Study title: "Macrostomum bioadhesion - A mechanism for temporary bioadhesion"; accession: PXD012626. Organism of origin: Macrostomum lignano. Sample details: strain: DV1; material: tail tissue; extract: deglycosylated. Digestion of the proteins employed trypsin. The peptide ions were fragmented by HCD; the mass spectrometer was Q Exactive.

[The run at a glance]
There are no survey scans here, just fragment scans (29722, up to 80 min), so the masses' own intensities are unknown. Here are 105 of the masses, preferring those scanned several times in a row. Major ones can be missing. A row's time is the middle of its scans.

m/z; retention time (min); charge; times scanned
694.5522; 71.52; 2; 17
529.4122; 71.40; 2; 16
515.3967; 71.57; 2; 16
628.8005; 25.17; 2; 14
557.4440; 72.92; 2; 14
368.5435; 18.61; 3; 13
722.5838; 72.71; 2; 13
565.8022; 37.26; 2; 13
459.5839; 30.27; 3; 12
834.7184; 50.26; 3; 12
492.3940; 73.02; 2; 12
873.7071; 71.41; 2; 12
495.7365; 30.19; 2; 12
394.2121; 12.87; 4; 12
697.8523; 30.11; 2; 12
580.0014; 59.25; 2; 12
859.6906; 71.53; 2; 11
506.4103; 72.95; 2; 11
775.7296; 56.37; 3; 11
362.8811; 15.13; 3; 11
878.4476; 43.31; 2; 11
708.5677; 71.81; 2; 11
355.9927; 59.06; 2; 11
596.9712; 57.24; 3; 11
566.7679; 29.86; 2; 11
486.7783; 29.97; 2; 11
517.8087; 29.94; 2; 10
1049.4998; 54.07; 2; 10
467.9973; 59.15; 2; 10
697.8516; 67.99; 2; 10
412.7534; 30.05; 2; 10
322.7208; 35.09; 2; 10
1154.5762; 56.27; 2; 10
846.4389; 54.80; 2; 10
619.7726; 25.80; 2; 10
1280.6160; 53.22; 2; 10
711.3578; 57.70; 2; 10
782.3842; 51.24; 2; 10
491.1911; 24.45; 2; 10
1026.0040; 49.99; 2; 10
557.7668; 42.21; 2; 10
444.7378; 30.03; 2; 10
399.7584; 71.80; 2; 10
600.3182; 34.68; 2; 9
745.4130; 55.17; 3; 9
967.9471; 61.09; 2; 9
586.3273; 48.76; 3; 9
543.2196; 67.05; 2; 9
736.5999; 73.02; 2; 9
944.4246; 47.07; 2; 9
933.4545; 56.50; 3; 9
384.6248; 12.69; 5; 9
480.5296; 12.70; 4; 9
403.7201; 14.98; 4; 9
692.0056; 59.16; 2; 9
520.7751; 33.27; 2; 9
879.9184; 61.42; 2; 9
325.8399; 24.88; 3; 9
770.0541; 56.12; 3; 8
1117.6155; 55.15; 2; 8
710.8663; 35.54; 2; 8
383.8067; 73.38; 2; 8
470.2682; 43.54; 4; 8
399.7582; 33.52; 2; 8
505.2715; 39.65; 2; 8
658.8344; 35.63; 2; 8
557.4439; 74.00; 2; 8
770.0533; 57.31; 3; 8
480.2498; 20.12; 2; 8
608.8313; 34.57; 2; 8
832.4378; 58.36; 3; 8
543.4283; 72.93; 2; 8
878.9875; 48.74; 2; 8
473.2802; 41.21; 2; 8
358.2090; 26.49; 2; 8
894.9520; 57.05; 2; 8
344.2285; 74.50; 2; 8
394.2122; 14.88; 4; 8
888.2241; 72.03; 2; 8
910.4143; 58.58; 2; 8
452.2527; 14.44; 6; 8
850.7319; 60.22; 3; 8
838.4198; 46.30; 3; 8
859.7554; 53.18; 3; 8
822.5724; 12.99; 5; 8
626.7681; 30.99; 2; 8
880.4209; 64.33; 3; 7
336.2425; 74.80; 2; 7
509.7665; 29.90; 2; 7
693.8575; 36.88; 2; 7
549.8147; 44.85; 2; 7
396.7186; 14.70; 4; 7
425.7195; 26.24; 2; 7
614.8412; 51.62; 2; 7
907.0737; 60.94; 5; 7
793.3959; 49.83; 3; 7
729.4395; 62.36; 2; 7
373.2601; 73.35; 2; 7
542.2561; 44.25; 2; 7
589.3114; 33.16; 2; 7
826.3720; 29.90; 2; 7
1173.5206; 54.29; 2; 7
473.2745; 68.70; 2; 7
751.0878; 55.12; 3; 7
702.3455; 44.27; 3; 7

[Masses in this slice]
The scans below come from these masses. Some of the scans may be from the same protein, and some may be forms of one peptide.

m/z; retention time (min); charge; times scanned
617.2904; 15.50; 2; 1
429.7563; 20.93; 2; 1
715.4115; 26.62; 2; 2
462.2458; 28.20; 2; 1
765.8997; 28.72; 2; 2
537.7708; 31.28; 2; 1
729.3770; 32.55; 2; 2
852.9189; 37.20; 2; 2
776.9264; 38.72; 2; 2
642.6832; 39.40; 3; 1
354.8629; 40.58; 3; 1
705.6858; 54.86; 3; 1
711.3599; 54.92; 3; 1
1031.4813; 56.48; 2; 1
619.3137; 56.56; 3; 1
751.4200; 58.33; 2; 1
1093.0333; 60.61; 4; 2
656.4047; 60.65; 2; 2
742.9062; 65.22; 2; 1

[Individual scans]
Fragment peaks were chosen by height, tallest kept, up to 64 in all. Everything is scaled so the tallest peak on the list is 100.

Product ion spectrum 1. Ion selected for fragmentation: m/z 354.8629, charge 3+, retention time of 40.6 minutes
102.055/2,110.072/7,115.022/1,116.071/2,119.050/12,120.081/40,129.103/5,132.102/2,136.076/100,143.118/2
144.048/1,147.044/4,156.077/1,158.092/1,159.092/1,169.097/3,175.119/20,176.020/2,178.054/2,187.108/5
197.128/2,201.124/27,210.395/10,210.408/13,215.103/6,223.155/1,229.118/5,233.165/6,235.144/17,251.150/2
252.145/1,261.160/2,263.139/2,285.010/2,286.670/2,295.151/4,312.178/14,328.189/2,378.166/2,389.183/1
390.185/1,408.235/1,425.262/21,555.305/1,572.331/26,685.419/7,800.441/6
Possible identities:
* YVDLFLHR (prob. 99%)
From: RRM domain-containing protein (BOX15_Mlig000772g2, A0A267EFA8)
Fragment annotation:
102.055/2 "unknown",110.072/7 "immonium H",115.022/1 "unknown",116.071/2 "unknown",119.050/12 "unknown",120.081/40 "immonium F",129.103/5 "unknown",132.102/2 "unknown",136.076/100 "immonium Y",143.118/2 "unknown"
144.048/1 "unknown",147.044/4 "unknown",156.077/1 "unknown",158.092/1 "y1-NH3",159.092/1 "unknown",169.097/3 "unknown",175.119/20 "y1",176.020/2 "unknown",178.054/2 "unknown",187.108/5 "internal VD-CO"
197.128/2 "unknown",201.124/27 "internal DL-CO",210.395/10 "unknown",210.408/13 "unknown",215.103/6 "internal VD",223.155/1 "internal LH-CO",229.118/5 "internal DL",233.165/6 "internal LF-CO",235.144/17 "a2",251.150/2 "internal LH"
252.145/1 "unknown",261.160/2 "internal LF",263.139/2 "b2",285.010/2 "unknown",286.670/2 "y4^2+",295.151/4 "y2-NH3",312.178/14 "y2",328.189/2 "internal VDL",378.166/2 "b3",389.183/1 "unknown"
390.185/1 "unknown",408.235/1 "y3-NH3",425.262/21 "y3",555.305/1 "y4-NH3",572.331/26 "y4",685.419/7 "y5",800.441/6 "y6"

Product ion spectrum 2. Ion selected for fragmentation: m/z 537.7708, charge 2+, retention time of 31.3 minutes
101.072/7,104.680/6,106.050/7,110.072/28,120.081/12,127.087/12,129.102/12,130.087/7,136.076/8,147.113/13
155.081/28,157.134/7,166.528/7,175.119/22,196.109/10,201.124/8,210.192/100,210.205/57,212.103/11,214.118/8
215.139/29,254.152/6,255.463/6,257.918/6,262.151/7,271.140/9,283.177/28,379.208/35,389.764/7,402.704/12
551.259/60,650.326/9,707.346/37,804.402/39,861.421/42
Possible identities:
* GGVGPGVGDGFR (prob. 99%)
From: RRM domain-containing protein (BOX15_Mlig000772g2, A0A267EFA8)
Fragment annotation:
101.072/7 "unknown",104.680/6 "unknown",106.050/7 "unknown",110.072/28 "unknown",120.081/12 "immonium F",127.087/12 "internal GP-CO",129.102/12 "unknown",130.087/7 "unknown",136.076/8 "unknown",147.113/13 "unknown"
155.081/28 "internal GP",157.134/7 "unknown",166.528/7 "unknown",175.119/22 "y1",196.109/10 "b3-H2O",201.124/8 "unknown",210.192/100 "unknown",210.205/57 "unknown",212.103/11 "internal GPG",214.118/8 "b3"
215.139/29 "unknown",254.152/6 "internal VGP",255.463/6 "unknown",257.918/6 "unknown",262.151/7 "unknown",271.140/9 "b4",283.177/28 "unknown",379.208/35 "y3",389.764/7 "unknown",402.704/12 "y8^2+"
551.259/60 "y5",650.326/9 "y6",707.346/37 "y7",804.402/39 "y8",861.421/42 "y9"

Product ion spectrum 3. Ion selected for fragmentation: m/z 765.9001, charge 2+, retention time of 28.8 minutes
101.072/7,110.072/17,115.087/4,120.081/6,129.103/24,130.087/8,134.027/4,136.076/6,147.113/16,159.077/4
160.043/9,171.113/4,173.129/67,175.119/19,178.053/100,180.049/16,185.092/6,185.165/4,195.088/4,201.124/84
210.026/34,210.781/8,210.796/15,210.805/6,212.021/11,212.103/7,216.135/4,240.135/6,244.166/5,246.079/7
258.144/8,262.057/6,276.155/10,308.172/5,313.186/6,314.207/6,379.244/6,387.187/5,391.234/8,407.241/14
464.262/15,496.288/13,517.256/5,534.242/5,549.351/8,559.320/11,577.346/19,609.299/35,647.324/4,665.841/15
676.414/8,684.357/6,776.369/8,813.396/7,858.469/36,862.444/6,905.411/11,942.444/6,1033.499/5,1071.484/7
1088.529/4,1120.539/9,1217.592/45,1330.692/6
Possible identities:
* TVLPSKEEIEEEK (prob. 99%)
From: Thymosin beta (BOX15_Mlig016979g1, A0A267DFY6)
Fragment annotation:
101.072/7 "unknown",110.072/17 "unknown",115.087/4 "unknown",120.081/6 "unknown",129.103/24 "y1-H2O",130.087/8 "y1-NH3",134.027/4 "unknown",136.076/6 "unknown",147.113/16 "y1",159.077/4 "unknown"
160.043/9 "unknown",171.113/4 "unknown",173.129/67 "a2",175.119/19 "unknown",178.053/100 "unknown",180.049/16 "unknown",185.092/6 "unknown",185.165/4 "unknown",195.088/4 "unknown",201.124/84 "b2"
210.026/34 "unknown",210.781/8 "unknown",210.796/15 "unknown",210.805/6 "unknown",212.021/11 "unknown",212.103/7 "unknown",216.135/4 "unknown",240.135/6 "unknown",244.166/5 "unknown",246.079/7 "unknown"
258.144/8 "y2-H2O",262.057/6 "unknown",276.155/10 "y2",308.172/5 "unknown",313.186/6 "internal PSK",314.207/6 "b3",379.244/6 "unknown",387.187/5 "y3-H2O",391.234/8 "unknown",407.241/14 "unknown"
464.262/15 "unknown",496.288/13 "unknown",517.256/5 "y8^2+",534.242/5 "y4",549.351/8 "unknown",559.320/11 "unknown",577.346/19 "unknown",609.299/35 "y10^2+",647.324/4 "y5",665.841/15 "y11^2+"
676.414/8 "unknown",684.357/6 "internal PSKEEI",776.369/8 "y6",813.396/7 "unknown",858.469/36 "unknown",862.444/6 "unknown",905.411/11 "y7",942.444/6 "unknown",1033.499/5 "y8",1071.484/7 "unknown"
1088.529/4 "unknown",1120.539/9 "y9",1217.592/45 "y10",1330.692/6 "unknown"

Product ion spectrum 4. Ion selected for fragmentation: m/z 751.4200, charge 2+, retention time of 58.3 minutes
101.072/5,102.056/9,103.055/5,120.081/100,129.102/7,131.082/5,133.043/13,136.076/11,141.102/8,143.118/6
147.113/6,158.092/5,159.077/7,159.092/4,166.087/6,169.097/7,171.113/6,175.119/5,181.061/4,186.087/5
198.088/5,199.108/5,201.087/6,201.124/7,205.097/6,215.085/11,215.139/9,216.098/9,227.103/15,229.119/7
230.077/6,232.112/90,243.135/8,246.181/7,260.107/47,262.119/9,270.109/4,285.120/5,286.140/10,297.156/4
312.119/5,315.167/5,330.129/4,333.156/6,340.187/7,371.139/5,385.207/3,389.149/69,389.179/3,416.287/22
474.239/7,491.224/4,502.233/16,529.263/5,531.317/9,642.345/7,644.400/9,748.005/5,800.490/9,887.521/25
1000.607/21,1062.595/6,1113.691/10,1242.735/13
Possible identities:
* C(+57.02)VEIISGVIDGLVK (prob. 99%)
From: Ornithine aminotransferase (BOX15_Mlig010577g1, A0A267EC70)
Fragment annotation:
101.072/5 "unknown",102.056/9 "immonium E",103.055/5 "unknown",120.081/100 "unknown",129.102/7 "y1-H2O",131.082/5 "unknown",133.043/13 "a1",136.076/11 "unknown",141.102/8 "unknown",143.118/6 "internal GL-CO"
147.113/6 "y1",158.092/5 "unknown",159.077/7 "unknown",159.092/4 "unknown",166.087/6 "unknown",169.097/7 "unknown",171.113/6 "internal GL",175.119/5 "unknown",181.061/4 "unknown",186.087/5 "unknown"
198.088/5 "unknown",199.108/5 "unknown",201.087/6 "unknown",201.124/7 "internal IS",205.097/6 "unknown",215.085/11 "unknown",215.139/9 "internal EI-CO",216.098/9 "unknown",227.103/15 "unknown",229.119/7 "internal VE"
230.077/6 "unknown",232.112/90 "a2",243.135/8 "internal EI",246.181/7 "y2",260.107/47 "b2",262.119/9 "unknown",270.109/4 "unknown",285.120/5 "unknown",286.140/10 "internal IDG",297.156/4 "unknown"
312.119/5 "unknown",315.167/5 "unknown",330.129/4 "unknown",333.156/6 "unknown",340.187/7 "unknown",371.139/5 "b3-H2O",385.207/3 "internal GVID",389.149/69 "b3",389.179/3 "unknown",416.287/22 "y4"
474.239/7 "a4",491.224/4 "unknown",502.233/16 "b4",529.263/5 "unknown",531.317/9 "y5",642.345/7 "unknown",644.400/9 "y6",748.005/5 "unknown",800.490/9 "y8",887.521/25 "y9"
1000.607/21 "y10",1062.595/6 "unknown",1113.691/10 "y11",1242.735/13 "y12"

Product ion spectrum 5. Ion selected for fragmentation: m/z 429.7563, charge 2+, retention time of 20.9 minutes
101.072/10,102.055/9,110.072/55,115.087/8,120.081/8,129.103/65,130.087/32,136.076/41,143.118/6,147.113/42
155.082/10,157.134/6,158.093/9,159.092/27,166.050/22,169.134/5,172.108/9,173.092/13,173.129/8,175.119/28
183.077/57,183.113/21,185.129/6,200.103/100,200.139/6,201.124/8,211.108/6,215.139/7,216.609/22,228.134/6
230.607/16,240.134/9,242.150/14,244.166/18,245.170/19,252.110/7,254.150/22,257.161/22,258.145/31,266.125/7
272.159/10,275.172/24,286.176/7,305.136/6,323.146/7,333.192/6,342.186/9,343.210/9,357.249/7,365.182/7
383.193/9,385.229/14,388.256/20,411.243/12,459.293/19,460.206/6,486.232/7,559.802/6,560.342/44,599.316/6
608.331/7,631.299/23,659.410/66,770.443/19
Possible identities:
* ASIGAALQK (prob. 85%)
Fragment annotation:
101.072/10 "immonium Q",102.055/9 "unknown",110.072/55 "unknown",115.087/8 "unknown",120.081/8 "unknown",129.103/65 "y1-H2O",130.087/32 "y1-NH3",136.076/41 "unknown",143.118/6 "unknown",147.113/42 "y1"
155.082/10 "unknown",157.134/6 "unknown",158.093/9 "unknown",159.092/27 "unknown",166.050/22 "unknown",169.134/5 "unknown",172.108/9 "unknown",173.092/13 "unknown",173.129/8 "unknown",175.119/28 "unknown"
183.077/57 "unknown",183.113/21 "unknown",185.129/6 "unknown",200.103/100 "internal GAA",200.139/6 "unknown",201.124/8 "unknown",211.108/6 "unknown",215.139/7 "unknown",216.609/22 "unknown",228.134/6 "unknown"
230.607/16 "unknown",240.134/9 "unknown",242.150/14 "internal IGA",244.166/18 "a3",245.170/19 "unknown",252.110/7 "unknown",254.150/22 "b3-H2O",257.161/22 "y2-H2O",258.145/31 "y2-NH3",266.125/7 "unknown"
272.159/10 "b3",275.172/24 "y2",286.176/7 "unknown",305.136/6 "unknown",323.146/7 "unknown",333.192/6 "unknown",342.186/9 "unknown",343.210/9 "unknown",357.249/7 "unknown",365.182/7 "unknown"
383.193/9 "unknown",385.229/14 "y8-H2O^2+",388.256/20 "y3",411.243/12 "unknown",459.293/19 "y4",460.206/6 "unknown",486.232/7 "unknown",559.802/6 "unknown",560.342/44 "unknown",599.316/6 "unknown"
608.331/7 "unknown",631.299/23 "unknown",659.410/66 "unknown",770.443/19 "y8-NH3"

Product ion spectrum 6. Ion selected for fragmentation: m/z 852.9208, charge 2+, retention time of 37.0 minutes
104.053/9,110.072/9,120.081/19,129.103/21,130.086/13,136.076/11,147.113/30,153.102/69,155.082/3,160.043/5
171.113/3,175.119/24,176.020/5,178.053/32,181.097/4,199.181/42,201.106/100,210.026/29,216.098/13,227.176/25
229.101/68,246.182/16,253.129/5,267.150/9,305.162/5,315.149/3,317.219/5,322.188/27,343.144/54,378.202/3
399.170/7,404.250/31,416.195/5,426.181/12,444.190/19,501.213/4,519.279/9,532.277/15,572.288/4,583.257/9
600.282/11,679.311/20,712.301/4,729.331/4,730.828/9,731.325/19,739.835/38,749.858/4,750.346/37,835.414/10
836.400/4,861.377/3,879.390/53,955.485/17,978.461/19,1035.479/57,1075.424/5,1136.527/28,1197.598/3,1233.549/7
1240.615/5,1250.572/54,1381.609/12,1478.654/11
Possible identities:
* LLPMNTGVEAC(+57.02)DSAVK (prob. 99%)
From: Ornithine aminotransferase (BOX15_Mlig010577g1, A0A267EC70)
Fragment annotation:
104.053/9 "immonium M",110.072/9 "unknown",120.081/19 "unknown",129.103/21 "y1-H2O",130.086/13 "y1-NH3",136.076/11 "unknown",147.113/30 "y1",153.102/69 "unknown",155.082/3 "unknown",160.043/5 "unknown"
171.113/3 "internal AV",175.119/24 "unknown",176.020/5 "unknown",178.053/32 "unknown",181.097/4 "unknown",199.181/42 "a2",201.106/100 "internal PM-CO",210.026/29 "unknown",216.098/13 "internal NT",227.176/25 "b2"
229.101/68 "internal PM",246.182/16 "y2",253.129/5 "unknown",267.150/9 "unknown",305.162/5 "unknown",315.149/3 "unknown",317.219/5 "y3",322.188/27 "unknown",343.144/54 "internal PMN",378.202/3 "unknown"
399.170/7 "unknown",404.250/31 "y4",416.195/5 "unknown",426.181/12 "unknown",444.190/19 "internal PMNT",501.213/4 "internal PMNTG",519.279/9 "y5",532.277/15 "unknown",572.288/4 "unknown",583.257/9 "unknown"
600.282/11 "internal PMNTGV",679.311/20 "y6",712.301/4 "unknown",729.331/4 "unknown",730.828/9 "y14-H2O^2+",731.325/19 "y14-NH3^2+",739.835/38 "y14^2+",749.858/4 "unknown",750.346/37 "y7",835.414/10 "unknown"
836.400/4 "unknown",861.377/3 "y8-H2O",879.390/53 "y8",955.485/17 "b9",978.461/19 "y9",1035.479/57 "y10",1075.424/5 "unknown",1136.527/28 "y11",1197.598/3 "unknown",1233.549/7 "y12-NH3"
1240.615/5 "unknown",1250.572/54 "y12",1381.609/12 "y13",1478.654/11 "y14"

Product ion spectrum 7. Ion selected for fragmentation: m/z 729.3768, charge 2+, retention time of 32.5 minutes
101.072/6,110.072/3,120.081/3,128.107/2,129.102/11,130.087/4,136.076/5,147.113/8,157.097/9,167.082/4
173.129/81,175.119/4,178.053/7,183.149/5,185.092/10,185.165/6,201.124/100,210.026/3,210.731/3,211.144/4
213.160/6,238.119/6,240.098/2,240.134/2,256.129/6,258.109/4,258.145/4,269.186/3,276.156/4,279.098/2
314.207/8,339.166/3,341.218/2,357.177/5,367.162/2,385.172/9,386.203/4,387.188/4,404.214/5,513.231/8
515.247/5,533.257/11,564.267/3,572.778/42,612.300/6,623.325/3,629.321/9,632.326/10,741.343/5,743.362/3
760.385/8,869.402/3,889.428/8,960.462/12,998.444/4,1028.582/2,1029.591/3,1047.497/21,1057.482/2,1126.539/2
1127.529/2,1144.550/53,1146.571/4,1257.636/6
Possible identities:
* TVLPSAEQVEQEK (prob. 99%)
From: Thymosin beta (BOX15_Mlig016979g1, A0A267DFY6)
Fragment annotation:
101.072/6 "immonium Q",110.072/3 "unknown",120.081/3 "unknown",128.107/2 "unknown",129.102/11 "y1-H2O",130.087/4 "y1-NH3",136.076/5 "unknown",147.113/8 "y1",157.097/9 "internal PS-CO",167.082/4 "internal PS-H2O"
173.129/81 "a2",175.119/4 "unknown",178.053/7 "unknown",183.149/5 "internal LP-CO",185.092/10 "internal PS",185.165/6 "internal VL-CO",201.124/100 "b2",210.026/3 "unknown",210.731/3 "unknown",211.144/4 "internal LP"
213.160/6 "internal VL",238.119/6 "internal PSA-H2O",240.098/2 "internal EQ-H2O",240.134/2 "unknown",256.129/6 "internal PSA",258.109/4 "internal EQ",258.145/4 "y2-H2O",269.186/3 "unknown",276.156/4 "y2",279.098/2 "unknown"
314.207/8 "b3",339.166/3 "internal EQV-H2O",341.218/2 "unknown",357.177/5 "internal EQV",367.162/2 "unknown",385.172/9 "internal PSAE",386.203/4 "y3-H2O",387.188/4 "y3-NH3",404.214/5 "y3",513.231/8 "internal PSAEQ"
515.247/5 "y4-H2O",533.257/11 "y4",564.267/3 "y10-NH3^2+",572.778/42 "y10^2+",612.300/6 "internal PSAEQV",623.325/3 "unknown",629.321/9 "y11^2+",632.326/10 "y5",741.343/5 "unknown",743.362/3 "y6-NH3"
760.385/8 "y6",869.402/3 "unknown",889.428/8 "y7",960.462/12 "y8",998.444/4 "unknown",1028.582/2 "unknown",1029.591/3 "unknown",1047.497/21 "y9",1057.482/2 "unknown",1126.539/2 "y10-H2O"
1127.529/2 "y10-NH3",1144.550/53 "y10",1146.571/4 "unknown",1257.636/6 "y11"

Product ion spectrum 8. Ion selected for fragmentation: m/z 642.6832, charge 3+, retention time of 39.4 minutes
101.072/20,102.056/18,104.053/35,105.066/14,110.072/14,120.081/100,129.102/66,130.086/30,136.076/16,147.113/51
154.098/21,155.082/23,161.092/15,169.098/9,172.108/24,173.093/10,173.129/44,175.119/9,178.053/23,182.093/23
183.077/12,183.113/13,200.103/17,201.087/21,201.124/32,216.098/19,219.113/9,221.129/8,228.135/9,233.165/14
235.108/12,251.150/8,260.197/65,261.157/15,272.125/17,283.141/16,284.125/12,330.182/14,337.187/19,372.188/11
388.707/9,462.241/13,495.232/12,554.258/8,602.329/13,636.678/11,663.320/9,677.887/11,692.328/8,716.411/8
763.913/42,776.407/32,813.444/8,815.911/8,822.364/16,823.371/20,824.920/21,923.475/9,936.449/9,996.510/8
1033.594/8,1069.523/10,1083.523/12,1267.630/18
Possible identities:
* QATVGDVNTERPGLLDLK (prob. 90%)
From: ACB domain-containing protein (BOX15_Mlig029997g1, A0A267EX94)
Fragment annotation:
101.072/20 "a1",102.056/18 "immonium E",104.053/35 "unknown",105.066/14 "unknown",110.072/14 "unknown",120.081/100 "unknown",129.102/66 "y1-H2O",130.086/30 "y1-NH3",136.076/16 "unknown",147.113/51 "y1"
154.098/21 "unknown",155.082/23 "unknown",161.092/15 "unknown",169.098/9 "unknown",172.108/24 "a2",173.093/10 "unknown",173.129/44 "unknown",175.119/9 "unknown",178.053/23 "unknown",182.093/23 "b2-H2O"
183.077/12 "b2-NH3",183.113/13 "unknown",200.103/17 "b2",201.087/21 "unknown",201.124/32 "unknown",216.098/19 "unknown",219.113/9 "unknown",221.129/8 "unknown",228.135/9 "unknown",233.165/14 "unknown"
235.108/12 "unknown",251.150/8 "unknown",260.197/65 "y2",261.157/15 "unknown",272.125/17 "internal VGD",283.141/16 "b3-H2O",284.125/12 "b3-NH3",330.182/14 "unknown",337.187/19 "unknown",372.188/11 "unknown"
388.707/9 "unknown",462.241/13 "unknown",495.232/12 "unknown",554.258/8 "b6-H2O",602.329/13 "unknown",636.678/11 "parent-H2O^3+",663.320/9 "b13^2+",677.887/11 "y12^2+",692.328/8 "unknown",716.411/8 "unknown"
763.913/42 "y14^2+",776.407/32 "b15^2+",813.444/8 "y15^2+",815.911/8 "unknown",822.364/16 "unknown",823.371/20 "unknown",824.920/21 "b16-H2O^2+",923.475/9 "unknown",936.449/9 "unknown",996.510/8 "unknown"
1033.594/8 "unknown",1069.523/10 "unknown",1083.523/12 "unknown",1267.630/18 "unknown"

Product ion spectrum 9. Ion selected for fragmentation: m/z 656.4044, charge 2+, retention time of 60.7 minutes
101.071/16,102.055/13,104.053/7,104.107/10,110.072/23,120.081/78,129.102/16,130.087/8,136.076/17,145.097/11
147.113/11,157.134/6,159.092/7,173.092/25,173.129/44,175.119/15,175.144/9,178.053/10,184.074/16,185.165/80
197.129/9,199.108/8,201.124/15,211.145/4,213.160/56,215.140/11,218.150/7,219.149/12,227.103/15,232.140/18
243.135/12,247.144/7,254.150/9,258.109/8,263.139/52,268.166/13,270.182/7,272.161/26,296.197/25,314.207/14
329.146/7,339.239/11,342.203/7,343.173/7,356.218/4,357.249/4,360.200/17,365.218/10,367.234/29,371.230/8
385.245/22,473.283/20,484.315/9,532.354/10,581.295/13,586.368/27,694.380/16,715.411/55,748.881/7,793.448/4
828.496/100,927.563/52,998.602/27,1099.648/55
Possible identities:
* VLTAVIELLQGR (prob. 99%)
From: Calmodulin (A0A1I8HMP7)
Fragment annotation:
101.071/16 "immonium Q",102.055/13 "immonium E",104.053/7 "unknown",104.107/10 "unknown",110.072/23 "unknown",120.081/78 "unknown",129.102/16 "unknown",130.087/8 "unknown",136.076/17 "unknown",145.097/11 "internal TA-CO"
147.113/11 "unknown",157.134/6 "unknown",159.092/7 "unknown",173.092/25 "internal TA",173.129/44 "unknown",175.119/15 "y1",175.144/9 "unknown",178.053/10 "unknown",184.074/16 "unknown",185.165/80 "a2"
197.129/9 "internal LT-H2O",199.108/8 "unknown",201.124/15 "unknown",211.145/4 "unknown",213.160/56 "b2",215.140/11 "internal LT",218.150/7 "unknown",219.149/12 "unknown",227.103/15 "unknown",232.140/18 "y2"
243.135/12 "internal IE",247.144/7 "unknown",254.150/9 "internal TAV-H2O",258.109/8 "unknown",263.139/52 "unknown",268.166/13 "unknown",270.182/7 "unknown",272.161/26 "internal TAV",296.197/25 "b3-H2O",314.207/14 "b3"
329.146/7 "unknown",339.239/11 "unknown",342.203/7 "internal VIE",343.173/7 "y3-NH3",356.218/4 "internal IEL",357.249/4 "a4",360.200/17 "y3",365.218/10 "unknown",367.234/29 "b4-H2O",371.230/8 "unknown"
385.245/22 "b4",473.283/20 "y4",484.315/9 "b5",532.354/10 "unknown",581.295/13 "unknown",586.368/27 "y5",694.380/16 "unknown",715.411/55 "y6",748.881/7 "unknown",793.448/4 "unknown"
828.496/100 "y7",927.563/52 "y8",998.602/27 "y9",1099.648/55 "y10"

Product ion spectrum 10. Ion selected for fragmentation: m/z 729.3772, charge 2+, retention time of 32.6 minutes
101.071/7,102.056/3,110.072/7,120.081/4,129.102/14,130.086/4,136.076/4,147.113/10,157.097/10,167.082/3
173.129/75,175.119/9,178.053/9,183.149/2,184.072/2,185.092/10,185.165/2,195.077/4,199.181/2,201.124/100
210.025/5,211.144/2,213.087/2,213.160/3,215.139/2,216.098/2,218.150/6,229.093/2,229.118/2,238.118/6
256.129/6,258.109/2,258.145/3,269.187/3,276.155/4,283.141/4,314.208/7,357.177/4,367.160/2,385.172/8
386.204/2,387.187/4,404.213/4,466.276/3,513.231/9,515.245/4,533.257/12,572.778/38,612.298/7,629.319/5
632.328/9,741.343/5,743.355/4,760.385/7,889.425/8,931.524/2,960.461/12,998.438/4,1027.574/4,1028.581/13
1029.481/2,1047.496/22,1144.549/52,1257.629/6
Same precursor as scan 7 and at about the same time. The peaks in common include scan 7's y6, y7, y8, y9, y10, y10^2+, y11 and y11^2+.
Possible identities:
* TVLPSAEQVEQEK (prob. 99%)
From: Thymosin beta (BOX15_Mlig016979g1, A0A267DFY6)
Fragment annotation:
101.071/7 "immonium Q",102.056/3 "immonium E",110.072/7 "unknown",120.081/4 "unknown",129.102/14 "y1-H2O",130.086/4 "y1-NH3",136.076/4 "unknown",147.113/10 "y1",157.097/10 "internal PS-CO",167.082/3 "internal PS-H2O"
173.129/75 "a2",175.119/9 "unknown",178.053/9 "unknown",183.149/2 "internal LP-CO",184.072/2 "unknown",185.092/10 "internal PS",185.165/2 "internal VL-CO",195.077/4 "unknown",199.181/2 "unknown",201.124/100 "b2"
210.025/5 "unknown",211.144/2 "internal LP",213.087/2 "unknown",213.160/3 "internal VL",215.139/2 "unknown",216.098/2 "unknown",218.150/6 "unknown",229.093/2 "unknown",229.118/2 "internal VE",238.118/6 "internal PSA-H2O"
256.129/6 "internal PSA",258.109/2 "internal EQ",258.145/3 "y2-H2O",269.187/3 "unknown",276.155/4 "y2",283.141/4 "unknown",314.208/7 "b3",357.177/4 "internal EQV",367.160/2 "unknown",385.172/8 "internal PSAE"
386.204/2 "y3-H2O",387.187/4 "y3-NH3",404.213/4 "y3",466.276/3 "unknown",513.231/9 "internal PSAEQ",515.245/4 "y4-H2O",533.257/12 "y4",572.778/38 "y10^2+",612.298/7 "internal PSAEQV",629.319/5 "y11^2+"
632.328/9 "y5",741.343/5 "unknown",743.355/4 "y6-NH3",760.385/7 "y6",889.425/8 "y7",931.524/2 "unknown",960.461/12 "y8",998.438/4 "unknown",1027.574/4 "unknown",1028.581/13 "unknown"
1029.481/2 "y9-H2O",1047.496/22 "y9",1144.549/52 "y10",1257.629/6 "y11"

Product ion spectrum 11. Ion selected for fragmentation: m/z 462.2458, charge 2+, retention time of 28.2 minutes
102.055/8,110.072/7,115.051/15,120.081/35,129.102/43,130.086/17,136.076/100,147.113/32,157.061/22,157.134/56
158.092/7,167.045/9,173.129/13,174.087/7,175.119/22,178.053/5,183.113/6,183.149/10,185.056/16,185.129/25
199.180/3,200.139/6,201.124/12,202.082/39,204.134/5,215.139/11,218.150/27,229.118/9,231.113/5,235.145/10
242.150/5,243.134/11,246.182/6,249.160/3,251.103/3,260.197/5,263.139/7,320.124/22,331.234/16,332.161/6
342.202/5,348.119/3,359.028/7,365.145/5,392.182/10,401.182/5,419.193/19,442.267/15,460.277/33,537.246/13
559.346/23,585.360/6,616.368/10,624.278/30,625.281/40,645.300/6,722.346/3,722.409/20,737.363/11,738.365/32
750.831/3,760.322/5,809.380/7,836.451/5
Possible identities:
* SNYVELAK (prob. 99%)
From: ACB domain-containing protein (BOX15_Mlig029997g1, A0A267EX94)
Fragment annotation:
102.055/8 "immonium E",110.072/7 "unknown",115.051/15 "unknown",120.081/35 "unknown",129.102/43 "y1-H2O",130.086/17 "y1-NH3",136.076/100 "immonium Y",147.113/32 "y1",157.061/22 "unknown",157.134/56 "unknown"
158.092/7 "unknown",167.045/9 "unknown",173.129/13 "unknown",174.087/7 "a2",175.119/22 "unknown",178.053/5 "unknown",183.113/6 "unknown",183.149/10 "unknown",185.056/16 "b2-NH3",185.129/25 "unknown"
199.180/3 "unknown",200.139/6 "y2-H2O",201.124/12 "y2-NH3",202.082/39 "b2",204.134/5 "unknown",215.139/11 "unknown",218.150/27 "y2",229.118/9 "unknown",231.113/5 "unknown",235.145/10 "unknown"
242.150/5 "unknown",243.134/11 "unknown",246.182/6 "unknown",249.160/3 "unknown",251.103/3 "unknown",260.197/5 "unknown",263.139/7 "unknown",320.124/22 "unknown",331.234/16 "y3",332.161/6 "unknown"
342.202/5 "internal VEL",348.119/3 "b3-NH3",359.028/7 "unknown",365.145/5 "b3",392.182/10 "internal YVE",401.182/5 "unknown",419.193/19 "unknown",442.267/15 "y4-H2O",460.277/33 "y4",537.246/13 "unknown"
559.346/23 "y5",585.360/6 "unknown",616.368/10 "unknown",624.278/30 "unknown",625.281/40 "unknown",645.300/6 "unknown",722.346/3 "unknown",722.409/20 "y6",737.363/11 "unknown",738.365/32 "unknown"
750.831/3 "unknown",760.322/5 "unknown",809.380/7 "unknown",836.451/5 "y7"

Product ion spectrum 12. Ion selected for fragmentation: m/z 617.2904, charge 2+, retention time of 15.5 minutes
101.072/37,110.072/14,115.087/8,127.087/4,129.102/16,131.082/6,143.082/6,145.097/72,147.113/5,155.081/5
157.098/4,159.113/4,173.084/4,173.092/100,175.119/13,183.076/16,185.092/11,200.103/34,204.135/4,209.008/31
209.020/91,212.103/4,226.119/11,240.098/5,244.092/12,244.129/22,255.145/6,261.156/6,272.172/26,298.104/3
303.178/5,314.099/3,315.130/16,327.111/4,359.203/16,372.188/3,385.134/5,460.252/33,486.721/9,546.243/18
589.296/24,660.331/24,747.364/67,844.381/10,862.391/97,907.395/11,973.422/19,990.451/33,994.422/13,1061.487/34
Possible identities:
* TAAQDSAETSPR (prob. 99%)
From: a variant or close relative of Calmodulin (A0A1I8HMP7)
Fragment annotation:
101.072/37 "immonium Q",110.072/14 "unknown",115.087/8 "internal AA-CO",127.087/4 "unknown",129.102/16 "unknown",131.082/6 "unknown",143.082/6 "internal AA",145.097/72 "a2",147.113/5 "unknown",155.081/5 "b2-H2O"
157.098/4 "internal SP-CO",159.113/4 "unknown",173.084/4 "unknown",173.092/100 "b2",175.119/13 "y1",183.076/16 "unknown",185.092/11 "internal SP",200.103/34 "internal AQ",204.135/4 "unknown",209.008/31 "unknown"
209.020/91 "unknown",212.103/4 "unknown",226.119/11 "b3-H2O",240.098/5 "unknown",244.092/12 "internal QD",244.129/22 "b3",255.145/6 "y2-NH3",261.156/6 "unknown",272.172/26 "y2",298.104/3 "unknown"
303.178/5 "unknown",314.099/3 "unknown",315.130/16 "internal AQD",327.111/4 "unknown",359.203/16 "y3",372.188/3 "b4",385.134/5 "unknown",460.252/33 "y4",486.721/9 "y9-H2O^2+",546.243/18 "unknown"
589.296/24 "y5",660.331/24 "y6",747.364/67 "y7",844.381/10 "y8-H2O",862.391/97 "y8",907.395/11 "unknown",973.422/19 "y9-NH3",990.451/33 "y9",994.422/13 "unknown",1061.487/34 "y10"

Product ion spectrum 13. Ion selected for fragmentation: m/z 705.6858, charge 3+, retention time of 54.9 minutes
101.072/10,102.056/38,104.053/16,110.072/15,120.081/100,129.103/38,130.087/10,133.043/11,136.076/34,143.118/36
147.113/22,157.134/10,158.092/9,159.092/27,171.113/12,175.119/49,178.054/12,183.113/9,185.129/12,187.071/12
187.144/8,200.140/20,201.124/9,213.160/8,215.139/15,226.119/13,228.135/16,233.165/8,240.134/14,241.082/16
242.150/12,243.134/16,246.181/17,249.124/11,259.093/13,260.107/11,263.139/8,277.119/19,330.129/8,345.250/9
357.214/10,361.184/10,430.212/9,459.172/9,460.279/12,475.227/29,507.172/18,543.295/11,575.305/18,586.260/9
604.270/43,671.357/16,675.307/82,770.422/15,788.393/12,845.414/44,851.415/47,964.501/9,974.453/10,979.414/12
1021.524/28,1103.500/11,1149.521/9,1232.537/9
Possible identities:
* VGMAALQVLEEEGLAENADR (prob. 99%)
From: a variant or close relative of Ornithine aminotransferase (BOX15_Mlig010577g1, A0A267EC70)
Fragment annotation:
101.072/10 "immonium Q",102.056/38 "immonium E",104.053/16 "immonium M",110.072/15 "unknown",120.081/100 "unknown",129.103/38 "a2",130.087/10 "unknown",133.043/11 "unknown",136.076/34 "unknown",143.118/36 "unknown"
147.113/22 "unknown",157.134/10 "unknown",158.092/9 "y1-NH3",159.092/27 "unknown",171.113/12 "unknown",175.119/49 "y1",178.054/12 "unknown",183.113/9 "unknown",185.129/12 "unknown",187.071/12 "unknown"
187.144/8 "unknown",200.140/20 "unknown",201.124/9 "unknown",213.160/8 "unknown",215.139/15 "unknown",226.119/13 "unknown",228.135/16 "unknown",233.165/8 "unknown",240.134/14 "unknown",241.082/16 "unknown"
242.150/12 "internal GLA",243.134/16 "unknown",246.181/17 "unknown",249.124/11 "unknown",259.093/13 "unknown",260.107/11 "internal GMA",263.139/8 "unknown",277.119/19 "unknown",330.129/8 "unknown",345.250/9 "unknown"
357.214/10 "unknown",361.184/10 "y3",430.212/9 "b5",459.172/9 "unknown",460.279/12 "unknown",475.227/29 "y4",507.172/18 "unknown",543.295/11 "b6",575.305/18 "unknown",586.260/9 "y5-H2O"
604.270/43 "y5",671.357/16 "b7",675.307/82 "y6",770.422/15 "b8",788.393/12 "y7",845.414/44 "y8",851.415/47 "unknown",964.501/9 "unknown",974.453/10 "y9",979.414/12 "unknown"
1021.524/28 "unknown",1103.500/11 "y10",1149.521/9 "unknown",1232.537/9 "y11"

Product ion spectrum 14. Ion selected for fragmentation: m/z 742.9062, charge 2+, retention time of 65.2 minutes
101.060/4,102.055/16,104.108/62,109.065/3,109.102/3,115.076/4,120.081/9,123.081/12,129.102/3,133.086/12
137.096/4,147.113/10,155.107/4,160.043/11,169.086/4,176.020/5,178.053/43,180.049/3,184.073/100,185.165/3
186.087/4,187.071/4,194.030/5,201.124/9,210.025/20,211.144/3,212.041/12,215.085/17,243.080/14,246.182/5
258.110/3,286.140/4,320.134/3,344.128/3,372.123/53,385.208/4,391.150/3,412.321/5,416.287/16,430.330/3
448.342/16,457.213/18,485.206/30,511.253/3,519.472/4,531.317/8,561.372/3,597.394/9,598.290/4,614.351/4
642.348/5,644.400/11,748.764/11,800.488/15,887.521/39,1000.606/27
Relative to scan 4, the neutral mass is about 17.03 Da lighter. Recurring here: scan 4's y1, y2, y4, y5, y6, y8, y9 and y10. Shifted by that mass: scan 4's b2 to 243.080, b3 to 372.123, b4 to 485.206.
Possible identities:
* C(+39.99)VEIISGVIDGLVK (prob. 75%)
From: Ornithine aminotransferase (BOX15_Mlig010577g1, A0A267EC70), if the peptide is right
Fragment annotation:
101.060/4 "unknown",102.055/16 "immonium E",104.108/62 "unknown",109.065/3 "unknown",109.102/3 "unknown",115.076/4 "unknown",120.081/9 "unknown",123.081/12 "unknown",129.102/3 "y1-H2O",133.086/12 "unknown"
137.096/4 "unknown",147.113/10 "y1",155.107/4 "unknown",160.043/11 "unknown",169.086/4 "unknown",176.020/5 "unknown",178.053/43 "unknown",180.049/3 "unknown",184.073/100 "unknown",185.165/3 "unknown"
186.087/4 "unknown",187.071/4 "unknown",194.030/5 "unknown",201.124/9 "unknown",210.025/20 "unknown",211.144/3 "unknown",212.041/12 "unknown",215.085/17 "a2",243.080/14 "b2",246.182/5 "y2"
258.110/3 "unknown",286.140/4 "internal IDG",320.134/3 "unknown",344.128/3 "a3",372.123/53 "b3",385.208/4 "internal GVID",391.150/3 "unknown",412.321/5 "unknown",416.287/16 "y4",430.330/3 "unknown"
448.342/16 "unknown",457.213/18 "a4",485.206/30 "b4",511.253/3 "unknown",519.472/4 "unknown",531.317/8 "y5",561.372/3 "unknown",597.394/9 "unknown",598.290/4 "b5",614.351/4 "unknown"
642.348/5 "unknown",644.400/11 "y6",748.764/11 "unknown",800.488/15 "y8",887.521/39 "y9",1000.606/27 "y10"

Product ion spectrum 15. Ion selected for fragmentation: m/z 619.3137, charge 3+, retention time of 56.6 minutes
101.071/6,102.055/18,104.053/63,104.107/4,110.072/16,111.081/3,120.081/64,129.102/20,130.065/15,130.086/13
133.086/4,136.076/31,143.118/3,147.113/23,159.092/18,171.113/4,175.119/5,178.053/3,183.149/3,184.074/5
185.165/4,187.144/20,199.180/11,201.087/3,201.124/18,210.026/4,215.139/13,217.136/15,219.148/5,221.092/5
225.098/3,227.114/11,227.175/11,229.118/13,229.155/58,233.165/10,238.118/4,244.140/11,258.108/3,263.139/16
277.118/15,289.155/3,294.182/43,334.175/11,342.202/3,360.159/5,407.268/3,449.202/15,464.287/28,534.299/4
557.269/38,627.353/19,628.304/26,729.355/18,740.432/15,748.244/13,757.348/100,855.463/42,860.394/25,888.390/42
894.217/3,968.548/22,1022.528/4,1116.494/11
Possible identities:
* SRPTDAEMLDLYGLFK (prob. 99%)
From: ACB domain-containing protein (BOX15_Mlig029997g1, A0A267EX94)
Fragment annotation:
101.071/6 "unknown",102.055/18 "immonium E",104.053/63 "immonium M",104.107/4 "unknown",110.072/16 "unknown",111.081/3 "unknown",120.081/64 "immonium F",129.102/20 "y1-H2O",130.065/15 "unknown",130.086/13 "y1-NH3"
133.086/4 "unknown",136.076/31 "immonium Y",143.118/3 "internal GL-CO",147.113/23 "y1",159.092/18 "unknown",171.113/4 "internal GL",175.119/5 "unknown",178.053/3 "unknown",183.149/3 "unknown",184.074/5 "unknown"
185.165/4 "unknown",187.144/20 "unknown",199.180/11 "unknown",201.087/3 "internal AE",201.124/18 "internal LD-CO",210.026/4 "unknown",215.139/13 "unknown",217.136/15 "unknown",219.148/5 "unknown",221.092/5 "internal YG"
225.098/3 "unknown",227.114/11 "b2-NH3",227.175/11 "unknown",229.118/13 "internal LD",229.155/58 "unknown",233.165/10 "unknown",238.118/4 "unknown",244.140/11 "b2",258.108/3 "unknown",263.139/16 "unknown"
277.118/15 "unknown",289.155/3 "unknown",294.182/43 "y2",334.175/11 "internal LYG",342.202/3 "internal LDL",360.159/5 "internal MLD",407.268/3 "y3",449.202/15 "internal DLYG",464.287/28 "y4",534.299/4 "unknown"
557.269/38 "b5",627.353/19 "y5",628.304/26 "b6",729.355/18 "a7",740.432/15 "y6",748.244/13 "unknown",757.348/100 "b7",855.463/42 "y7",860.394/25 "a8",888.390/42 "b8"
894.217/3 "unknown",968.548/22 "y8",1022.528/4 "unknown",1116.494/11 "b10"

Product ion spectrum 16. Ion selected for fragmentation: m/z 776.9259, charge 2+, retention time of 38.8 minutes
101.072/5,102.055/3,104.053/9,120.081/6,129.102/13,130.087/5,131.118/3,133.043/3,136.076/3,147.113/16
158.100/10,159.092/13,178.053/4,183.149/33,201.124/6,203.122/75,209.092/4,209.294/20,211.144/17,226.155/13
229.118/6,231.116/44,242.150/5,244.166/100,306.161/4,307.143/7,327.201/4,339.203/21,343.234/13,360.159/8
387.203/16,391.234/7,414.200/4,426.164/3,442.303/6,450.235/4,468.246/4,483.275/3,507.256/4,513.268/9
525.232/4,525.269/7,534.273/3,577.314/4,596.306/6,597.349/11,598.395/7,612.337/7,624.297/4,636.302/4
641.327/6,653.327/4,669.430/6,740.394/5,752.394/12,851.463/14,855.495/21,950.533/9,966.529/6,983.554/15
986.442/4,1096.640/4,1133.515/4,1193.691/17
Possible identities:
* MVEPIQGEAGVVVPK (prob. 99%)
From: Ornithine aminotransferase (BOX15_Mlig010577g1, A0A267EC70)
Fragment annotation:
101.072/5 "immonium Q",102.055/3 "immonium E",104.053/9 "immonium M",120.081/6 "unknown",129.102/13 "y1-H2O",130.087/5 "y1-NH3",131.118/3 "unknown",133.043/3 "unknown",136.076/3 "unknown",147.113/16 "y1"
158.100/10 "unknown",159.092/13 "unknown",178.053/4 "unknown",183.149/33 "internal PI-CO",201.124/6 "internal VE-CO",203.122/75 "a2",209.092/4 "unknown",209.294/20 "unknown",211.144/17 "internal PI",226.155/13 "y2-H2O"
229.118/6 "internal VE",231.116/44 "b2",242.150/5 "internal IQ",244.166/100 "y2",306.161/4 "unknown",307.143/7 "unknown",327.201/4 "internal AGVV",339.203/21 "internal PIQ",343.234/13 "y3",360.159/8 "b3"
387.203/16 "unknown",391.234/7 "unknown",414.200/4 "unknown",426.164/3 "unknown",442.303/6 "y4",450.235/4 "unknown",468.246/4 "internal EPIQ",483.275/3 "y10-H2O^2+",507.256/4 "unknown",513.268/9 "unknown"
525.232/4 "unknown",525.269/7 "internal PIQGE",534.273/3 "unknown",577.314/4 "unknown",596.306/6 "internal PIQGEA",597.349/11 "y12^2+",598.395/7 "y6",612.337/7 "unknown",624.297/4 "unknown",636.302/4 "unknown"
641.327/6 "unknown",653.327/4 "unknown",669.430/6 "y7",740.394/5 "unknown",752.394/12 "unknown",851.463/14 "unknown",855.495/21 "y9",950.533/9 "unknown",966.529/6 "y10-NH3",983.554/15 "y10"
986.442/4 "unknown",1096.640/4 "y11",1133.515/4 "unknown",1193.691/17 "y12"

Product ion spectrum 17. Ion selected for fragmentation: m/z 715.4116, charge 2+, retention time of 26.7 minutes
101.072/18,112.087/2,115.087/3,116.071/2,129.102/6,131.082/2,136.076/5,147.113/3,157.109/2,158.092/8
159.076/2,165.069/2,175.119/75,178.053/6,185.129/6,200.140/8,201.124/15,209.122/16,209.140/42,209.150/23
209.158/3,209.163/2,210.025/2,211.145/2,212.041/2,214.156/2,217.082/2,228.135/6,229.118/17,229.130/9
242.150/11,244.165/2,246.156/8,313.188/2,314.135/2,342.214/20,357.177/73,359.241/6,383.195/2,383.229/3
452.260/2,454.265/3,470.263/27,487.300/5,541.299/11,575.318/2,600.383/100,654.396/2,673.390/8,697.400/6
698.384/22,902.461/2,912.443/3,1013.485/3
Possible identities: no confident match

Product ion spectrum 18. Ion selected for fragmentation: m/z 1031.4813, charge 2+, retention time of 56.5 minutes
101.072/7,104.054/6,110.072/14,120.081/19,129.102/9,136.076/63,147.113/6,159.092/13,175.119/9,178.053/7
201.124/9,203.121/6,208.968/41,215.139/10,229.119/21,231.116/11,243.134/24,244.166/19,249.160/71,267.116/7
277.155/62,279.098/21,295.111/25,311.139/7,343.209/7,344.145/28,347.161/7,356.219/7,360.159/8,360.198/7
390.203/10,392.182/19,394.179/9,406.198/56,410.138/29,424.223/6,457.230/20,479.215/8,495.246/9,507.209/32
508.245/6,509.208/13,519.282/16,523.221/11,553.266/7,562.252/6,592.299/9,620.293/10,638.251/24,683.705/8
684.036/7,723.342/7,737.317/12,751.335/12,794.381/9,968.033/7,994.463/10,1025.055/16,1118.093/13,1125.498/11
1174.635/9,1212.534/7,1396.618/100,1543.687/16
Possible identities:
* YIELFPSSMAEAYAEANR (prob. 99%)
From: RRM domain-containing protein (BOX15_Mlig000772g2, A0A267EFA8)
Fragment annotation:
101.072/7 "unknown",104.054/6 "immonium M",110.072/14 "unknown",120.081/19 "immonium F",129.102/9 "unknown",136.076/63 "immonium Y",147.113/6 "unknown",159.092/13 "unknown",175.119/9 "y1",178.053/7 "unknown"
201.124/9 "unknown",203.121/6 "unknown",208.968/41 "unknown",215.139/10 "internal IE-CO",229.119/21 "unknown",231.116/11 "unknown",243.134/24 "internal IE",244.166/19 "unknown",249.160/71 "a2",267.116/7 "unknown"
277.155/62 "b2",279.098/21 "unknown",295.111/25 "unknown",311.139/7 "unknown",343.209/7 "unknown",344.145/28 "unknown",347.161/7 "unknown",356.219/7 "internal IEL",360.159/8 "unknown",360.198/7 "y3"
390.203/10 "internal ELF",392.182/19 "unknown",394.179/9 "unknown",406.198/56 "b3",410.138/29 "unknown",424.223/6 "unknown",457.230/20 "unknown",479.215/8 "unknown",495.246/9 "unknown",507.209/32 "unknown"
508.245/6 "unknown",509.208/13 "unknown",519.282/16 "b4",523.221/11 "unknown",553.266/7 "unknown",562.252/6 "unknown",592.299/9 "unknown",620.293/10 "unknown",638.251/24 "unknown",683.705/8 "unknown"
684.036/7 "unknown",723.342/7 "y6",737.317/12 "unknown",751.335/12 "unknown",794.381/9 "y7",968.033/7 "unknown",994.463/10 "y9",1025.055/16 "unknown",1118.093/13 "unknown",1125.498/11 "y10"
1174.635/9 "unknown",1212.534/7 "y11",1396.618/100 "y13",1543.687/16 "y14"

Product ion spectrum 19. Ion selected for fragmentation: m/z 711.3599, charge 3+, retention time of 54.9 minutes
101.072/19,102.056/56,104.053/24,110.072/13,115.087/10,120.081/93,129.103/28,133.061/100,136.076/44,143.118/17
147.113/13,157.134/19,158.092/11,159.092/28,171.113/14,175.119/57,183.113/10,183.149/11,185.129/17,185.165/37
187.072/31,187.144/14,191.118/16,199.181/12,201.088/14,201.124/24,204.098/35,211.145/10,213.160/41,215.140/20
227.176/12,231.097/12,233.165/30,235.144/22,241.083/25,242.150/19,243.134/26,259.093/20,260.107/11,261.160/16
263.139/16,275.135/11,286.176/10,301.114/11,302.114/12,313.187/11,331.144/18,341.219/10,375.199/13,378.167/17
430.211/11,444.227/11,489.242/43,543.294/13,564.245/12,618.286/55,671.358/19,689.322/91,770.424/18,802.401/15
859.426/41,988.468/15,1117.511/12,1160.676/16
Possible identities:
* VGMAALQVLEEEGLAENAER picked at isotope +3 (prob. 99%)
From: Ornithine aminotransferase (BOX15_Mlig010577g1, A0A267EC70)
Fragment annotation:
101.072/19 "immonium Q",102.056/56 "immonium E",104.053/24 "immonium M",110.072/13 "unknown",115.087/10 "unknown",120.081/93 "unknown",129.103/28 "a2",133.061/100 "unknown",136.076/44 "unknown",143.118/17 "unknown"
147.113/13 "unknown",157.134/19 "unknown",158.092/11 "y1-NH3",159.092/28 "unknown",171.113/14 "unknown",175.119/57 "y1",183.113/10 "unknown",183.149/11 "unknown",185.129/17 "unknown",185.165/37 "unknown"
187.072/31 "unknown",187.144/14 "unknown",191.118/16 "unknown",199.181/12 "unknown",201.088/14 "unknown",201.124/24 "unknown",204.098/35 "unknown",211.145/10 "unknown",213.160/41 "unknown",215.140/20 "unknown"
227.176/12 "unknown",231.097/12 "unknown",233.165/30 "unknown",235.144/22 "unknown",241.083/25 "unknown",242.150/19 "internal GLA",243.134/26 "unknown",259.093/20 "unknown",260.107/11 "internal GMA",261.160/16 "unknown"
263.139/16 "unknown",275.135/11 "unknown",286.176/10 "unknown",301.114/11 "unknown",302.114/12 "unknown",313.187/11 "internal ALQ",331.144/18 "internal GMAA",341.219/10 "internal LQV",375.199/13 "y3",378.167/17 "unknown"
430.211/11 "b5",444.227/11 "unknown",489.242/43 "y4",543.294/13 "b6",564.245/12 "unknown",618.286/55 "y5",671.358/19 "b7",689.322/91 "y6",770.424/18 "b8",802.401/15 "y7"
859.426/41 "y8",988.468/15 "y9",1117.511/12 "y10",1160.676/16 "unknown"

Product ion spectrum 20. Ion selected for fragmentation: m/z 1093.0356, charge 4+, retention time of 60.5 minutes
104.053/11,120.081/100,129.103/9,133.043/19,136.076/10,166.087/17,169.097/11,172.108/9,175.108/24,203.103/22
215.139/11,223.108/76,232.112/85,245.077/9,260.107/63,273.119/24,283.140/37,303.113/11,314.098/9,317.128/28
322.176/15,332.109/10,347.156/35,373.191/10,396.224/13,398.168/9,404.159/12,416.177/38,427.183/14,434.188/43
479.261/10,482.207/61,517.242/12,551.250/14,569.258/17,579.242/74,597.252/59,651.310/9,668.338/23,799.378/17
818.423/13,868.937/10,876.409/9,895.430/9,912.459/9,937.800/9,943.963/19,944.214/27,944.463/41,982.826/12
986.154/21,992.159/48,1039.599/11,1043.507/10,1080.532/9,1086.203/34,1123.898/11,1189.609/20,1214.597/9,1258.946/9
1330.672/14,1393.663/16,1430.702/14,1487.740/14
Possible identities: no confident match

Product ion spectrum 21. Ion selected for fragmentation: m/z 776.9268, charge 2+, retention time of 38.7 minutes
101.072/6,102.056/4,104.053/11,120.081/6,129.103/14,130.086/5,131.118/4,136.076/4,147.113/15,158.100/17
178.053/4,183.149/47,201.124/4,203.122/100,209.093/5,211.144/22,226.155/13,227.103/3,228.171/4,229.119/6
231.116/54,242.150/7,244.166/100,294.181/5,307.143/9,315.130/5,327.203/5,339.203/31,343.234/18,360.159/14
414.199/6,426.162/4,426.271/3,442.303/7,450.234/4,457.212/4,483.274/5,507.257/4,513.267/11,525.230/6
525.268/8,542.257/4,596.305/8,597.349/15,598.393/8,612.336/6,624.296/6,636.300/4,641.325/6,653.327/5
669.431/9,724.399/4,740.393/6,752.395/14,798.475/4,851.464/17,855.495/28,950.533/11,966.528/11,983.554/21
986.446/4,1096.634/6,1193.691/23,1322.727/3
The same precursor as scan 16 and at about the same time. Recurring here: that scan's y4, y6, y7, y9, y10, y11, y12 and y12^2+.
Possible identities:
* MVEPIQGEAGVVVPK (prob. 99%)
From: Ornithine aminotransferase (BOX15_Mlig010577g1, A0A267EC70)
Fragment annotation:
101.072/6 "immonium Q",102.056/4 "immonium E",104.053/11 "immonium M",120.081/6 "unknown",129.103/14 "y1-H2O",130.086/5 "y1-NH3",131.118/4 "unknown",136.076/4 "unknown",147.113/15 "y1",158.100/17 "unknown"
178.053/4 "unknown",183.149/47 "internal PI-CO",201.124/4 "internal VE-CO",203.122/100 "a2",209.093/5 "internal EP-H2O",211.144/22 "internal PI",226.155/13 "y2-H2O",227.103/3 "internal EP",228.171/4 "unknown",229.119/6 "internal VE"
231.116/54 "b2",242.150/7 "internal IQ",244.166/100 "y2",294.181/5 "unknown",307.143/9 "unknown",315.130/5 "internal QGE",327.203/5 "internal AGVV",339.203/31 "internal PIQ",343.234/18 "y3",360.159/14 "b3"
414.199/6 "unknown",426.162/4 "unknown",426.271/3 "unknown",442.303/7 "y4",450.234/4 "unknown",457.212/4 "b4",483.274/5 "y10-H2O^2+",507.257/4 "unknown",513.267/11 "unknown",525.230/6 "unknown"
525.268/8 "internal PIQGE",542.257/4 "unknown",596.305/8 "internal PIQGEA",597.349/15 "y12^2+",598.393/8 "y6",612.336/6 "unknown",624.296/6 "unknown",636.300/4 "unknown",641.325/6 "unknown",653.327/5 "unknown"
669.431/9 "y7",724.399/4 "unknown",740.393/6 "unknown",752.395/14 "unknown",798.475/4 "y8",851.464/17 "unknown",855.495/28 "y9",950.533/11 "unknown",966.528/11 "y10-NH3",983.554/21 "y10"
986.446/4 "unknown",1096.634/6 "y11",1193.691/23 "y12",1322.727/3 "y13"

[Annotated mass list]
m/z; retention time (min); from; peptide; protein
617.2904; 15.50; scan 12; TAAQDSAETSPR; a variant or close relative of Calmodulin (A0A1I8HMP7)
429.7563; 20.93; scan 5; ASIGAALQK; -
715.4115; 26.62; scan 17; unknown; -
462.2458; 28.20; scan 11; SNYVELAK; ACB domain-containing protein (A0A267EX94)
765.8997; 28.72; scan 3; TVLPSKEEIEEEK; Thymosin beta (A0A267DFY6)
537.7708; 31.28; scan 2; GGVGPGVGDGFR; RRM domain-containing protein (A0A267EFA8)
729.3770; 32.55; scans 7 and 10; TVLPSAEQVEQEK; Thymosin beta (A0A267DFY6)
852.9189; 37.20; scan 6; LLPMNTGVEAC(+57.02)DSAVK; Ornithine aminotransferase (A0A267EC70)
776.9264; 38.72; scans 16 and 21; MVEPIQGEAGVVVPK; Ornithine aminotransferase (A0A267EC70)
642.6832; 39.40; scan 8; QATVGDVNTERPGLLDLK; ACB domain-containing protein (A0A267EX94)
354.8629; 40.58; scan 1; YVDLFLHR; RRM domain-containing protein (A0A267EFA8)
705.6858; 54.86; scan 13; VGMAALQVLEEEGLAENADR; a variant or close relative of Ornithine aminotransferase (A0A267EC70)
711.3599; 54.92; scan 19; VGMAALQVLEEEGLAENAER picked at isotope +3; Ornithine aminotransferase (A0A267EC70)
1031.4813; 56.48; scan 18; YIELFPSSMAEAYAEANR; RRM domain-containing protein (A0A267EFA8)
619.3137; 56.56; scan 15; SRPTDAEMLDLYGLFK; ACB domain-containing protein (A0A267EX94)
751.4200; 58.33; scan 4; C(+57.02)VEIISGVIDGLVK; Ornithine aminotransferase (A0A267EC70)
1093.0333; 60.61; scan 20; unknown; -
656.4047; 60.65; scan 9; VLTAVIELLQGR; Calmodulin (A0A1I8HMP7)
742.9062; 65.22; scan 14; C(+39.99)VEIISGVIDGLVK (uncertain); Ornithine aminotransferase (A0A267EC70), if the peptide is right

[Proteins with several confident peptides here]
- Scans 1, 2 and 18: 3 peptides of RRM domain-containing protein (BOX15_Mlig000772g2, A0A267EFA8). These scans cover residues 207-224, 390-397 and 433-444 of its 516 residues.
- Scans 3, 7 and 10: 2 peptides of Thymosin beta (BOX15_Mlig016979g1, A0A267DFY6). These scans cover residues 32-44 and 68-80 of its 89 residues.
- Scans 4, 6, 13, 16, 19 and 21: 5 peptides of Ornithine aminotransferase (BOX15_Mlig010577g1, A0A267EC70) or of its close relatives. Scan 14 may belong here too.
- Scans 8, 11 and 15: 3 peptides of ACB domain-containing protein (BOX15_Mlig029997g1, A0A267EX94). These scans cover residues 18-51 and 72-79 of its 88 residues.
- Scans 9 and 12: 2 peptides of Calmodulin (A0A1I8HMP7) or of its close relatives.